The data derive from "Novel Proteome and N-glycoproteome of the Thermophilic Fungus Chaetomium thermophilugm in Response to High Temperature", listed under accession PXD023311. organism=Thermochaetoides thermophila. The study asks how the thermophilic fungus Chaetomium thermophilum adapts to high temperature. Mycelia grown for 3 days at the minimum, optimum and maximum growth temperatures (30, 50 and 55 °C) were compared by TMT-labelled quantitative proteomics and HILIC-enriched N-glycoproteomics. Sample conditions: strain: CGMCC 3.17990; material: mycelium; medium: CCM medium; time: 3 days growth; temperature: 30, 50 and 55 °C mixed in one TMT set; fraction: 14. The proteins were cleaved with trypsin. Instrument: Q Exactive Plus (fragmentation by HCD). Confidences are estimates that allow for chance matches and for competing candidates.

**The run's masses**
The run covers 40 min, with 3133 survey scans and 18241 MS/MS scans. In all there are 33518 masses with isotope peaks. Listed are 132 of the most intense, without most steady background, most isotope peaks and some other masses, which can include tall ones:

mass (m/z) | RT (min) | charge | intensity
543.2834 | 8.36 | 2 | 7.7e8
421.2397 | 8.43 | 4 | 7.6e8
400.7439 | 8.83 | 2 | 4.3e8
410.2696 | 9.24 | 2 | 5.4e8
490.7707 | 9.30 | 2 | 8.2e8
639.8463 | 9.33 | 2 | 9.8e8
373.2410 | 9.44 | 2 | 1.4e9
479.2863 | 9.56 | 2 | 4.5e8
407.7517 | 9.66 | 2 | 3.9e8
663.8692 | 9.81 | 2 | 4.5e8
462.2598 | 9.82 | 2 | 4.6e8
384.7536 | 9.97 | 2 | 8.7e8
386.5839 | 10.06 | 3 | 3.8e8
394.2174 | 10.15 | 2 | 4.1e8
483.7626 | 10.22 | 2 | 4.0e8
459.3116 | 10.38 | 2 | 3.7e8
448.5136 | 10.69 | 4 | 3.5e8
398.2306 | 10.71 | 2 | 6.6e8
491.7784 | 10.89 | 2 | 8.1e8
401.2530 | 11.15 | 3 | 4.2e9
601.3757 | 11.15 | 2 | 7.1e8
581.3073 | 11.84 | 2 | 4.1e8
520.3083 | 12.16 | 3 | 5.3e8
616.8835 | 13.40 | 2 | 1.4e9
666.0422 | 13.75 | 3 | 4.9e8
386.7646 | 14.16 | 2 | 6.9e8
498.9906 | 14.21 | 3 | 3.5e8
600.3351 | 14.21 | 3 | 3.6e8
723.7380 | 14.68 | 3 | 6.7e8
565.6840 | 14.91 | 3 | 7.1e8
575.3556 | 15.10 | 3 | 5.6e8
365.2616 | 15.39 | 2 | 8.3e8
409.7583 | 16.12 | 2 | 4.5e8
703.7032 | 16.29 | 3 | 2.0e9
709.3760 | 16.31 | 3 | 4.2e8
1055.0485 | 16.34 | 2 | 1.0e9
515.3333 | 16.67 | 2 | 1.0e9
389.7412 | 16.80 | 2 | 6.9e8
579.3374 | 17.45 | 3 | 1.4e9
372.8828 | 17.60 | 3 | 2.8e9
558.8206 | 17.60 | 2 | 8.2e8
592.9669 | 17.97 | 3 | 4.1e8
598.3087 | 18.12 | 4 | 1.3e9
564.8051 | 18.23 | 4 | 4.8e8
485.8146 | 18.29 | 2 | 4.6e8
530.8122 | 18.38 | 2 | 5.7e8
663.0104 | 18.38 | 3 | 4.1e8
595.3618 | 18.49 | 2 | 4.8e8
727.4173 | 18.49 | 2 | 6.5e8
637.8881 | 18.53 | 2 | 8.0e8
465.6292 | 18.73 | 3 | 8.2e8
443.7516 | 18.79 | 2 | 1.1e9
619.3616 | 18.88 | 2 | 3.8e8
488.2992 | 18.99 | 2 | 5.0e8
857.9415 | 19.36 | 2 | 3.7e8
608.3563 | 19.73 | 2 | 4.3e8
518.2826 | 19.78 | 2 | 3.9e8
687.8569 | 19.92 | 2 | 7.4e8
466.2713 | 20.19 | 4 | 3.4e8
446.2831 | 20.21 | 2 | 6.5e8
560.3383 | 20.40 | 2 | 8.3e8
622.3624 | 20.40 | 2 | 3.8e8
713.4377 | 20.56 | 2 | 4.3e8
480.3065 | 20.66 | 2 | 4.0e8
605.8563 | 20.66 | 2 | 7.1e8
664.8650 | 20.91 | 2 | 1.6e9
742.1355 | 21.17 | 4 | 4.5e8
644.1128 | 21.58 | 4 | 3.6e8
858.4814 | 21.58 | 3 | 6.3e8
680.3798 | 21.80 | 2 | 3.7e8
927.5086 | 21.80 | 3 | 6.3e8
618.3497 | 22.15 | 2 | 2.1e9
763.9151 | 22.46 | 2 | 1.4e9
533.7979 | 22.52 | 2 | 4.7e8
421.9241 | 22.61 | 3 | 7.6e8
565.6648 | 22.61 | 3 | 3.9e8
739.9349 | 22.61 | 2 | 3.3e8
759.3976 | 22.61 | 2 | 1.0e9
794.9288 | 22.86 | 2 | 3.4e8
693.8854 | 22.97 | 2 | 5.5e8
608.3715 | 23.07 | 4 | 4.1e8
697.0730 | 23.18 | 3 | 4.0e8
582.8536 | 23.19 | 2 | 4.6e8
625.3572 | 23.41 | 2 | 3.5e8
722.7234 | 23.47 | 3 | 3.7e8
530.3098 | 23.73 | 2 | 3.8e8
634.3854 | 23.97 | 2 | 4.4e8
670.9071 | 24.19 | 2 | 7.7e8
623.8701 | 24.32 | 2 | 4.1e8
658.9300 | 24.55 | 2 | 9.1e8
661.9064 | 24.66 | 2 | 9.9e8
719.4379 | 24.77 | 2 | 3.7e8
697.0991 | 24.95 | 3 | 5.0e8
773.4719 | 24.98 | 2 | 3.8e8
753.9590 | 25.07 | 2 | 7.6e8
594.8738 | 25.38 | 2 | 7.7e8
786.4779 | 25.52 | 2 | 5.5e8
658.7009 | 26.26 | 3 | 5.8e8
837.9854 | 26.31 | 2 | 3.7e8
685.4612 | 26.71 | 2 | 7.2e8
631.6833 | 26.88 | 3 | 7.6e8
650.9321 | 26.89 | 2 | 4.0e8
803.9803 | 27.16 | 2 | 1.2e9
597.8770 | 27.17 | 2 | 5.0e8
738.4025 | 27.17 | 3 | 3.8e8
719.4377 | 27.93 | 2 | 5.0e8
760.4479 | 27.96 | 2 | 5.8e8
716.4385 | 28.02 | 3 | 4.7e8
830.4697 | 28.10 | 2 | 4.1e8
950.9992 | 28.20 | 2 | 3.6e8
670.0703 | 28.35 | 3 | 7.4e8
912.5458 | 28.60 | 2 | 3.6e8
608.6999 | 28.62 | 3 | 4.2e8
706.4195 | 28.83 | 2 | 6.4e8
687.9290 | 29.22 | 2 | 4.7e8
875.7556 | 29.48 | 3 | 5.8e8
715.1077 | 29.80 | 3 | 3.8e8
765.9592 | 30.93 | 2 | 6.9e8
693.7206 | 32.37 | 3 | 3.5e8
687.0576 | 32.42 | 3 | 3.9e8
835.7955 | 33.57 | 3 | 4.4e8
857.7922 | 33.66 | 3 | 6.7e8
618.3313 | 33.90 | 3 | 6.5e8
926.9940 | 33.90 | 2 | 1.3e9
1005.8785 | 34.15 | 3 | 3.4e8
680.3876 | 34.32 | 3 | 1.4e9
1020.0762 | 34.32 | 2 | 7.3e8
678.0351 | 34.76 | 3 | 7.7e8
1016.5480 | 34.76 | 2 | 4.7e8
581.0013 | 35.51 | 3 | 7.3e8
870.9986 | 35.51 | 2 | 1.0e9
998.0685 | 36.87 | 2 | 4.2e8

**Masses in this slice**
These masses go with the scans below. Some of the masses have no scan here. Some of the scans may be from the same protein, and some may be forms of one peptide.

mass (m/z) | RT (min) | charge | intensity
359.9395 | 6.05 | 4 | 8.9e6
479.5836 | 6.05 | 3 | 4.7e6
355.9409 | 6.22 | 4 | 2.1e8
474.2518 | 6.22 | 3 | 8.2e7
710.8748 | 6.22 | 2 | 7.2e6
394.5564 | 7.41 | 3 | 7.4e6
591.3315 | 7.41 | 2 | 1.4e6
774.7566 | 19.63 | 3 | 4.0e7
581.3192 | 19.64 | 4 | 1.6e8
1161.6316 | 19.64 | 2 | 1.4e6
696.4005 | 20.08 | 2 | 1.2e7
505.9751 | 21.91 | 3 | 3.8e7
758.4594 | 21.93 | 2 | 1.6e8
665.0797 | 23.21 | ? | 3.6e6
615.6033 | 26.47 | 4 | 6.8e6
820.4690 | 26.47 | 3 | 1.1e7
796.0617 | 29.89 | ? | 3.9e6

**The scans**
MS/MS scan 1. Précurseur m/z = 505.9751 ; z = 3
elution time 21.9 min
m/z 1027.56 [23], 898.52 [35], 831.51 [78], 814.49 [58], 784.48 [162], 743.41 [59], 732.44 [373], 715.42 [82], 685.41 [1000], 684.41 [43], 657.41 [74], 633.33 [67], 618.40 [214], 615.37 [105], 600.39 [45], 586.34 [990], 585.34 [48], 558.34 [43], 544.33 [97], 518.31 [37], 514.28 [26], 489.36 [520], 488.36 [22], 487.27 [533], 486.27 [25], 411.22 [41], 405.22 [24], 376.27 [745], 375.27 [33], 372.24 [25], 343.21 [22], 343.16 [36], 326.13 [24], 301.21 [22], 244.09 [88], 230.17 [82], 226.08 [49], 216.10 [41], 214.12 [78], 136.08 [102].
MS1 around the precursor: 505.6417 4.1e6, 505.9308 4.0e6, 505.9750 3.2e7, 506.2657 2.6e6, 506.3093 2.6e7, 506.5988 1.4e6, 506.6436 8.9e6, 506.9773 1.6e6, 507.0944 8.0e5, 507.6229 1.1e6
Proposed peptide: (+229.16)-AADVVVNEIK(+229.16) [99%]
Fragment assignments: 214.12 -> internal VN | 216.10 -> internal NE-28 | 226.08 -> internal NE-18 | 230.17 -> intact tag | 244.09 -> internal NE | 301.21 -> b1 | 343.16 -> internal VNE | 372.24 -> b2 | 376.27 -> y1 | 487.27 -> b3 | 489.36 -> y2 | 558.34 -> a4 | 586.34 -> b4 | 600.39 -> y3-18 | 618.40 -> y3 | 657.41 -> a5 | 685.41 -> b5 | 715.42 -> y4-17 | 732.44 -> y4 | 784.48 -> b6 | 814.49 -> y5-17 | 831.51 -> y5 | 898.52 -> b7 | 1027.56 -> b8

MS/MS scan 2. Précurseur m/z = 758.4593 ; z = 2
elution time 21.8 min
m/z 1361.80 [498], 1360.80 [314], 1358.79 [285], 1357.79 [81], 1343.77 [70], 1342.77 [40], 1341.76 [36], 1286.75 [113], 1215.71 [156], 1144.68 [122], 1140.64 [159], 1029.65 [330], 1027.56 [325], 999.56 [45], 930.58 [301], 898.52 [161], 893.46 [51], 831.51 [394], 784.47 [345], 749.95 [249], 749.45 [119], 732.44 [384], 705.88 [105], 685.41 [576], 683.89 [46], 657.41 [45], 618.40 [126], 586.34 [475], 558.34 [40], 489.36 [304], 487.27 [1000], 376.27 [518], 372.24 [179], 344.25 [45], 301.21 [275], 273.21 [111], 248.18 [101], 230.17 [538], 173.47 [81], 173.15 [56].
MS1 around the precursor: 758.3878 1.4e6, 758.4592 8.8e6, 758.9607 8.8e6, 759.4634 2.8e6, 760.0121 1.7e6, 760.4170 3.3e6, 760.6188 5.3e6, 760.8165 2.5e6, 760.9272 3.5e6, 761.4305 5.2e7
The same neutral mass as scan 1, in a different charge state and at about the same time. Recurring here: that scan's b6, b7, b8, y1, y2, y3, y4 and y5.
Proposed peptide: (+229.16)-AADVVVNEIK(+229.16) [99%]
Fragment assignments: 230.17 -> intact tag | 273.21 -> a1 | 301.21 -> b1 | 344.25 -> a2 | 372.24 -> b2 | 376.27 -> y1 | 487.27 -> b3 | 489.36 -> y2 | 558.34 -> a4 | 586.34 -> b4 | 618.40 -> y3 | 657.41 -> a5 | 685.41 -> b5 | 732.44 -> y4 | 749.45 -> parent-18^2 | 749.95 -> parent-17^2 | 784.47 -> b6 | 831.51 -> y5 | 898.52 -> b7 | 930.58 -> y6 | 999.56 -> a8 | 1027.56 -> b8 | 1029.65 -> y7 | 1140.64 -> b9 | 1144.68 -> y8 | 1215.71 -> y9

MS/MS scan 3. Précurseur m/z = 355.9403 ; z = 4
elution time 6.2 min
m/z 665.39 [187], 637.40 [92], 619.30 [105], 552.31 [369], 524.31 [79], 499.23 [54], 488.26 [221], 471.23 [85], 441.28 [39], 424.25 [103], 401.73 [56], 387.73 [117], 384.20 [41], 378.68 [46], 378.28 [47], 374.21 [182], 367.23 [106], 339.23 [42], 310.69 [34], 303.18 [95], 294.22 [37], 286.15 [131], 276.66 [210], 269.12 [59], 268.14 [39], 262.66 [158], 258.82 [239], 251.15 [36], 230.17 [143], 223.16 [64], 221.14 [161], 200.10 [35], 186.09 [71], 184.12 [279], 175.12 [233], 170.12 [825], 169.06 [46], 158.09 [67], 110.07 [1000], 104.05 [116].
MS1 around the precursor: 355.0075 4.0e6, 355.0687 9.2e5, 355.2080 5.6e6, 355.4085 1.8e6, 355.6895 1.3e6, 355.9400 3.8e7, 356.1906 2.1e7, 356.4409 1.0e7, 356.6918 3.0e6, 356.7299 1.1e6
Proposed peptide: (+229.16)-HGQLHMNAQR [99%]
Fragment assignments: 104.05 -> immonium M | 110.07 -> immonium H | 158.09 -> y1-17 | 175.12 -> y1 | 184.12 -> b1^2 | 186.09 -> internal GQ | 200.10 -> internal AQ | 223.16 -> internal LH-28 | 230.17 -> intact tag | 251.15 -> internal LH | 276.66 -> b3^2 | 286.15 -> y2-17 | 303.18 -> y2 | 339.23 -> a1 | 367.23 -> b1 | 374.21 -> y3 | 378.68 -> y6^2 | 401.73 -> b5^2 | 424.25 -> b2 | 471.23 -> y4-17 | 488.26 -> y4 | 524.31 -> a3 | 552.31 -> b3 | 619.30 -> y5 | 637.40 -> a4 | 665.39 -> b4

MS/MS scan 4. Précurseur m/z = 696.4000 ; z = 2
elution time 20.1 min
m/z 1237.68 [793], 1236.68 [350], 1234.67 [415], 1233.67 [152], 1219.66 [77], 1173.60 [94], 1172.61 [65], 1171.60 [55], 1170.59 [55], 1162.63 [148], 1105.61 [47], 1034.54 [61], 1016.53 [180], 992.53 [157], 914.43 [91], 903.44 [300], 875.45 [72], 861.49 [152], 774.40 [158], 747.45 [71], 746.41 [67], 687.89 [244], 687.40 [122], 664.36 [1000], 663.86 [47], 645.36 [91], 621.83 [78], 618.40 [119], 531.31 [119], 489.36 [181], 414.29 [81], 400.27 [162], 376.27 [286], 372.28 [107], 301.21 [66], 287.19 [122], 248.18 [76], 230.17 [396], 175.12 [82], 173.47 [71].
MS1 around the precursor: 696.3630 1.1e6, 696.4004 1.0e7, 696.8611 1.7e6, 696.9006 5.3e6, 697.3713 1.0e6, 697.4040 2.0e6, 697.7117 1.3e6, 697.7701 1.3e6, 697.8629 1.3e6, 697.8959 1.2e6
Proposed peptide: (+229.16)-GLMNEEIK(+229.16) [99%]
Fragment assignments: 230.17 -> intact tag | 287.19 -> b1 | 372.28 -> a2 | 376.27 -> y1 | 400.27 -> b2 | 489.36 -> y2 | 531.31 -> b3 | 618.40 -> y3 | 645.36 -> b4 | 687.40 -> parent-18^2 | 687.89 -> parent-17^2 | 746.41 -> a5 | 747.45 -> y4 | 774.40 -> b5 | 861.49 -> y5 | 875.45 -> a6 | 903.44 -> b6 | 992.53 -> y6 | 1016.53 -> b7 | 1105.61 -> y7

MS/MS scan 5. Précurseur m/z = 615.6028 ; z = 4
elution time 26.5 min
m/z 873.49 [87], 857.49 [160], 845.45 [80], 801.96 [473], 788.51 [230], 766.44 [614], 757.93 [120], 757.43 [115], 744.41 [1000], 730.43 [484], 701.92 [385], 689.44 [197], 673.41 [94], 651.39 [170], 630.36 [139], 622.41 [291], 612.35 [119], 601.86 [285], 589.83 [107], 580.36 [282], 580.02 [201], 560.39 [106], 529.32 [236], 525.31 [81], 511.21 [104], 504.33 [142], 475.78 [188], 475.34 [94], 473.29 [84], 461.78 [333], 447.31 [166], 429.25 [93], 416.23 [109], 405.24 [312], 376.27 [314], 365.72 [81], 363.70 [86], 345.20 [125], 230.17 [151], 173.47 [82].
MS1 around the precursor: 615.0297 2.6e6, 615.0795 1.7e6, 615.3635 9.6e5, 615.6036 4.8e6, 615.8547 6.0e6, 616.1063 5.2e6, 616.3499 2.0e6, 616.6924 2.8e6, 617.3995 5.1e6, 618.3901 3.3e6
Proposed peptide: (+229.16)-N(+0.98)ALTNLAETVK(+229.16)DPEQK(+229.16) [99%]
Fragment assignments: 230.17 -> intact tag | 345.20 -> b1 | 365.72 -> y4^2 | 376.27 -> y1 | 416.23 -> b2 | 473.29 -> internal K(+229.16)D | 504.33 -> y2 | 529.32 -> b3 | 601.86 -> y6^2 | 612.35 -> b4-18 | 630.36 -> b4 | 651.39 -> y7^2 | 673.41 -> internal TVK(+229.16)D | 701.92 -> y8^2 | 730.43 -> y4 | 744.41 -> b5 | 757.43 -> y9-18^2 | 757.93 -> y9-18^2 iso1 | 766.44 -> y9^2 | 801.96 -> y10^2 | 845.45 -> y5 | 857.49 -> b6

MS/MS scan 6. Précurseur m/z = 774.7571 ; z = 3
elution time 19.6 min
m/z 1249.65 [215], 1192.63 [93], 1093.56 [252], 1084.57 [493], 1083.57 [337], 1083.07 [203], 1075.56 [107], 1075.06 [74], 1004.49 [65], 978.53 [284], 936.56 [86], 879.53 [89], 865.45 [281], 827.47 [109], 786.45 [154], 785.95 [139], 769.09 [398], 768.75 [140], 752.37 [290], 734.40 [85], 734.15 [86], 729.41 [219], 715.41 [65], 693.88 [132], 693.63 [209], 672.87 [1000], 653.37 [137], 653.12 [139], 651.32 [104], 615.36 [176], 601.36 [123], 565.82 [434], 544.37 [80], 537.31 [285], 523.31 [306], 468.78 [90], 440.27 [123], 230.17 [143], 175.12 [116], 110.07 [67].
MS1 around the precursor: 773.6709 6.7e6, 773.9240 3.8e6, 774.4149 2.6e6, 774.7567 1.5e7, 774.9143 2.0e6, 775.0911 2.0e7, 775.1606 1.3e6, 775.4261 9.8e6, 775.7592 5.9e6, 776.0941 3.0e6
Proposed peptide: (+229.16)-K(+229.16)YEGHGVDILTFNQSR [99%]
Fragment assignments: 110.07 -> immonium H | 175.12 -> y1 | 230.17 -> intact tag | 440.27 -> b3^2 | 468.78 -> b4^2 | 537.31 -> b5^2 | 565.82 -> b6^2 | 615.36 -> b7^2 | 651.32 -> y5 | 672.87 -> b8^2 | 729.41 -> b9^2 | 752.37 -> y6 | 768.75 -> parent-18^3 | 769.09 -> parent-17^3 | 785.95 -> b10^2 | 786.45 -> b10^2 iso1 | 827.47 -> b11-18^2 | 865.45 -> y7 | 879.53 -> b3 | 936.56 -> b4 | 978.53 -> y8 | 1093.56 -> y9 | 1192.63 -> y10 | 1249.65 -> y11

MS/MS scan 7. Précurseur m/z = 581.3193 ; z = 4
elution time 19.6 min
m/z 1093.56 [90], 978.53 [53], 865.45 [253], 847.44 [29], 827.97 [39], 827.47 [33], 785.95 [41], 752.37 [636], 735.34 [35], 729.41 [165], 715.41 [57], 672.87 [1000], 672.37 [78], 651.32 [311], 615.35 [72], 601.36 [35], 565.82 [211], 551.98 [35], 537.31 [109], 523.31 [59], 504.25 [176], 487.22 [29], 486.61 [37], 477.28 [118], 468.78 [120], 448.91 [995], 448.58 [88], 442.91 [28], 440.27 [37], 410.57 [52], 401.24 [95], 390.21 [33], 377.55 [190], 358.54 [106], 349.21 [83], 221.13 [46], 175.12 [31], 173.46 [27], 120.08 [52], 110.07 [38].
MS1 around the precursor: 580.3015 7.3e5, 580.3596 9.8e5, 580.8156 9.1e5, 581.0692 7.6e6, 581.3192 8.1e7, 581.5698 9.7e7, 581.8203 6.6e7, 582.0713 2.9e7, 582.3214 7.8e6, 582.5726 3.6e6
The same neutral mass as scan 6, at another charge and at about the same time. The peaks in common include that scan's b9^2, b10^2, y1, y5, y6, y7, y8 and y9.
Proposed peptide: (+229.16)-K(+229.16)YEGHGVDILTFNQSR [99%]
Fragment assignments: 110.07 -> immonium H | 120.08 -> immonium F | 175.12 -> y1 | 358.54 -> b5^3 | 377.55 -> b6^3 | 390.21 -> y3 | 410.57 -> b7^3 | 440.27 -> b3^2 | 448.91 -> b8^3 | 468.78 -> b4^2 | 486.61 -> b9^3 | 487.22 -> y4-17 | 504.25 -> y4 | 537.31 -> b5^2 | 565.82 -> b6^2 | 615.35 -> b7^2 | 651.32 -> y5 | 672.87 -> b8^2 | 729.41 -> b9^2 | 735.34 -> y6-17 | 752.37 -> y6 | 785.95 -> b10^2 | 827.47 -> b11-18^2 | 827.97 -> b11-18^2 iso1 | 847.44 -> y7-18 | 865.45 -> y7 | 978.53 -> y8 | 1093.56 -> y9

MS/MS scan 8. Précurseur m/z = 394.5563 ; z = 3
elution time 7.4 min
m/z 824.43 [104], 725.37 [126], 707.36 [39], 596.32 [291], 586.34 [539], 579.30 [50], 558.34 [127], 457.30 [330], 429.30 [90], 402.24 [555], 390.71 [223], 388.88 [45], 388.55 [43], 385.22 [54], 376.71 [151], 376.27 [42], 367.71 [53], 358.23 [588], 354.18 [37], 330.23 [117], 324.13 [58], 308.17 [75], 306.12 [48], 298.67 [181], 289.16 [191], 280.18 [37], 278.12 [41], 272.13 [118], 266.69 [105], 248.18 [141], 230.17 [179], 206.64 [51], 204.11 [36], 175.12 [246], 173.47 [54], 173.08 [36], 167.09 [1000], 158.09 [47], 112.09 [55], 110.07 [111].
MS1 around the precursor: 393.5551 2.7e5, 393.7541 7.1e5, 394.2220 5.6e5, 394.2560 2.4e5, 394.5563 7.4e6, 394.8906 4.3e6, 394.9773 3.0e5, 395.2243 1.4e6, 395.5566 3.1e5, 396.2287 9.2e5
Proposed peptide: (+229.16)-QVEH(+57.02)LNR [90%]
Fragment assignments: 110.07 -> immonium H | 112.09 -> immonium R-17 | 158.09 -> y1-17 | 175.12 -> y1 | 230.17 -> intact tag | 272.13 -> y2-17 | 280.18 -> internal H(+57.02)L-28 | 289.16 -> y2 | 298.67 -> y4^2 | 306.12 -> internal EH(+57.02)-18 | 308.17 -> internal H(+57.02)L | 324.13 -> internal EH(+57.02) | 330.23 -> a1 | 354.18 -> y5-18^2 | 358.23 -> b1 | 385.22 -> y3-17 | 388.55 -> parent-18^3 | 388.88 -> parent-17^3 | 390.71 -> b4^2 | 402.24 -> y3 | 429.30 -> a2 | 457.30 -> b2 | 558.34 -> a3 | 579.30 -> y4-17 | 586.34 -> b3 | 596.32 -> y4 | 707.36 -> y5-18 | 725.37 -> y5 | 824.43 -> y6

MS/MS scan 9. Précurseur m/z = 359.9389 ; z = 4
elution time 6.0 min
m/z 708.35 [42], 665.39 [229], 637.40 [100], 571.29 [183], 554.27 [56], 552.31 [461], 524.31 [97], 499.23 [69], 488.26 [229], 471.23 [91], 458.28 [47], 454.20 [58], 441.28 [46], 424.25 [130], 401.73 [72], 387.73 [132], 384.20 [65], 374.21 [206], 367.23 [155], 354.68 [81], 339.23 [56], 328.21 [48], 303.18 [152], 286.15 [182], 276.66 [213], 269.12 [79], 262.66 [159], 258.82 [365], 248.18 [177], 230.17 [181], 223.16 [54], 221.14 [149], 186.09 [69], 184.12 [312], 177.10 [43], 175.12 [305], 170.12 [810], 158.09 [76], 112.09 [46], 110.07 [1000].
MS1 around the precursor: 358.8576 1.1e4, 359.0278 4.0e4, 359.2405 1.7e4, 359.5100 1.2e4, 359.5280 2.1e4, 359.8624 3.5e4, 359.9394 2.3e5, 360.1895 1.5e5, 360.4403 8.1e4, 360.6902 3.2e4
Compared with scan 3, this peptide measures about 15.99 Da heavier. The peaks in common include scan 3's b3, b3^2, b4, b5^2, y1, y2, y3 and y4.
Proposed peptide: (+229.16)-HGQLHM(+15.99)NAQR [99%]
Fragment assignments: 110.07 -> immonium H | 112.09 -> immonium R-17 | 158.09 -> y1-17 | 175.12 -> y1 | 184.12 -> b1^2 | 186.09 -> internal GQ | 230.17 -> intact tag | 276.66 -> b3^2 | 286.15 -> y2-17 | 303.18 -> y2 | 339.23 -> a1 | 367.23 -> b1 | 374.21 -> y3 | 401.73 -> b5^2 | 424.25 -> b2 | 471.23 -> y4-17 | 488.26 -> y4 | 524.31 -> a3 | 552.31 -> b3 | 571.29 -> y5-64 | 637.40 -> a4 | 665.39 -> b4 | 708.35 -> y6-64

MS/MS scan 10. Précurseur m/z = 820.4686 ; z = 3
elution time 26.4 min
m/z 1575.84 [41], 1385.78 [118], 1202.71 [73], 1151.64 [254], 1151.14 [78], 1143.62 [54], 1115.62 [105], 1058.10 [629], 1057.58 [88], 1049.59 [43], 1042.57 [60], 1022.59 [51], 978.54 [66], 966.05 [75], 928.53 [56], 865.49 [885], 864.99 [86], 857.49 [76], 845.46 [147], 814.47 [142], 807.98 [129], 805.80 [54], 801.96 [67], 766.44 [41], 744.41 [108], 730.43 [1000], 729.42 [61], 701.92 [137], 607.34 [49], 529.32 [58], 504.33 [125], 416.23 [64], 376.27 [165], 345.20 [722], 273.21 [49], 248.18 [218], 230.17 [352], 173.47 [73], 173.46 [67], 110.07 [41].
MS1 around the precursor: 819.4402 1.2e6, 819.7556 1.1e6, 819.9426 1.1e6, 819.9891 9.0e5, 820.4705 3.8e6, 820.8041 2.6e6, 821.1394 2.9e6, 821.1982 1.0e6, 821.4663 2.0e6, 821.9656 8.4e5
Same neutral mass as scan 5, in a different charge state and at about the same time. Shared peaks include scan 5's b6, y1, y2, y4, y5, y8^2, y9^2 and y10^2.
Proposed peptide: (+229.16)-N(+0.98)ALTNLAETVK(+229.16)DPEQK(+229.16) [99%]
Fragment assignments: 230.17 -> intact tag | 345.20 -> b1 | 376.27 -> y1 | 416.23 -> b2 | 504.33 -> y2 | 529.32 -> b3 | 701.92 -> y8^2 | 730.43 -> y4 | 744.41 -> b5 | 766.44 -> y9^2 | 801.96 -> y10^2 | 807.98 -> b11^2 | 814.47 -> parent-18^3 | 845.46 -> y5 | 857.49 -> b6 | 865.49 -> b12^2 | 928.53 -> b7 | 966.05 -> y13^2 | 978.54 -> b14^2 | 1022.59 -> y14^2 | 1042.57 -> b15^2 | 1049.59 -> y15-17^2 | 1057.58 -> b8 | 1058.10 -> y15^2 | 1202.71 -> y6

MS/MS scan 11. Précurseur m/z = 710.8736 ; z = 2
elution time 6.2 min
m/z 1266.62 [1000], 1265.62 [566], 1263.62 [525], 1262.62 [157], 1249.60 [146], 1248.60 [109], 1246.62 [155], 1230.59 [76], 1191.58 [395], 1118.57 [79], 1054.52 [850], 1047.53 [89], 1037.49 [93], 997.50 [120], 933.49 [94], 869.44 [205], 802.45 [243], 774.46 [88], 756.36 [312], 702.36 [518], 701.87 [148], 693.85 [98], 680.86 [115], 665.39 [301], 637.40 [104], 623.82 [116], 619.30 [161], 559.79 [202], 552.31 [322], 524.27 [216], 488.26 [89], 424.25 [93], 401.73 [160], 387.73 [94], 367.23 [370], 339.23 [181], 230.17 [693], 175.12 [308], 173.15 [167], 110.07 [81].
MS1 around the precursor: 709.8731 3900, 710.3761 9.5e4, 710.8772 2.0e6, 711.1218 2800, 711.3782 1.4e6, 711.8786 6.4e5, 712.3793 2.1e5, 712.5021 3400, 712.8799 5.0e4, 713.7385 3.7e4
Same neutral mass as scan 3, in a different charge state and at about the same time. The peaks in common include scan 3's b1, b2, b3, b4, b5^2, y1, y4 and y5.
Proposed peptide: (+229.16)-HGQLHMNAQR [99%]
Fragment assignments: 110.07 -> immonium H | 175.12 -> y1 | 230.17 -> intact tag | 339.23 -> a1 | 367.23 -> b1 | 401.73 -> b5^2 | 424.25 -> b2 | 488.26 -> y4 | 524.27 -> b7^2 | 552.31 -> b3 | 559.79 -> b8^2 | 619.30 -> y5 | 623.82 -> b9^2 | 637.40 -> a4 | 665.39 -> b4 | 701.87 -> parent-18^2 | 702.36 -> parent-17^2 | 756.36 -> y6 | 774.46 -> a5 | 802.45 -> b5 | 869.44 -> y7 | 933.49 -> b6 | 997.50 -> y8 | 1037.49 -> y9-17 | 1047.53 -> b7 | 1054.52 -> y9 | 1118.57 -> b8 | 1246.62 -> b9

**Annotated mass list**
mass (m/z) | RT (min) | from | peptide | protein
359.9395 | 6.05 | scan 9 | (+229.16)-HGQLHM(+15.99)NAQR | UTP--glucose-1-phosphate uridylyltransferase (G0SBJ0)
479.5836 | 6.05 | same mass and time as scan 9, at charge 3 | (+229.16)-HGQLHM(+15.99)NAQR | UTP--glucose-1-phosphate uridylyltransferase (G0SBJ0)
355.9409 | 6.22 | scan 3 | (+229.16)-HGQLHMNAQR | UTP--glucose-1-phosphate uridylyltransferase (G0SBJ0)
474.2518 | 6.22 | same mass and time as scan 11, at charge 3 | (+229.16)-HGQLHMNAQR | UTP--glucose-1-phosphate uridylyltransferase (G0SBJ0)
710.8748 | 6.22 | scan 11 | (+229.16)-HGQLHMNAQR | UTP--glucose-1-phosphate uridylyltransferase (G0SBJ0)
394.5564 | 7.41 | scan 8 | (+229.16)-QVEH(+57.02)LNR | UTP--glucose-1-phosphate uridylyltransferase (G0SBJ0)
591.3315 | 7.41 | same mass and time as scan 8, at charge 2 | (+229.16)-QVEH(+57.02)LNR | UTP--glucose-1-phosphate uridylyltransferase (G0SBJ0)
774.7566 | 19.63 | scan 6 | (+229.16)-K(+229.16)YEGHGVDILTFNQSR | UTP--glucose-1-phosphate uridylyltransferase (G0SBJ0)
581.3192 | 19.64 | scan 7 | (+229.16)-K(+229.16)YEGHGVDILTFNQSR | UTP--glucose-1-phosphate uridylyltransferase (G0SBJ0)
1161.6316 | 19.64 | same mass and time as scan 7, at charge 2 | (+229.16)-K(+229.16)YEGHGVDILTFNQSR | UTP--glucose-1-phosphate uridylyltransferase (G0SBJ0)
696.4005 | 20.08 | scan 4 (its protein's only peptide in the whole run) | (+229.16)-GLMNEEIK(+229.16) | Large ribosomal subunit protein bL32m (G0RZ50) (rests on one peptide)
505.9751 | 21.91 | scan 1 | (+229.16)-AADVVVNEIK(+229.16) | Peroxisomal hydratase-dehydrogenase-epimerase (G0S3V4)
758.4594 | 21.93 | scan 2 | (+229.16)-AADVVVNEIK(+229.16) | Peroxisomal hydratase-dehydrogenase-epimerase (G0S3V4)
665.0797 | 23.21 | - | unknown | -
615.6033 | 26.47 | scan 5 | (+229.16)-N(+0.98)ALTNLAETVK(+229.16)DPEQK(+229.16) | UTP--glucose-1-phosphate uridylyltransferase (G0SBJ0)
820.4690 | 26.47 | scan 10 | (+229.16)-N(+0.98)ALTNLAETVK(+229.16)DPEQK(+229.16) | UTP--glucose-1-phosphate uridylyltransferase (G0SBJ0)
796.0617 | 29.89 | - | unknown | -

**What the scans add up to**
- Scans 3, 5, 6, 7, 8, 9, 10 and 11: 4 peptides of UTP--glucose-1-phosphate uridylyltransferase (CTHT_0053750, G0SBJ0, Chaetomium thermophilum). These scans cover residues 131-146, 241-247, 273-288 and 508-517 of its 602 residues.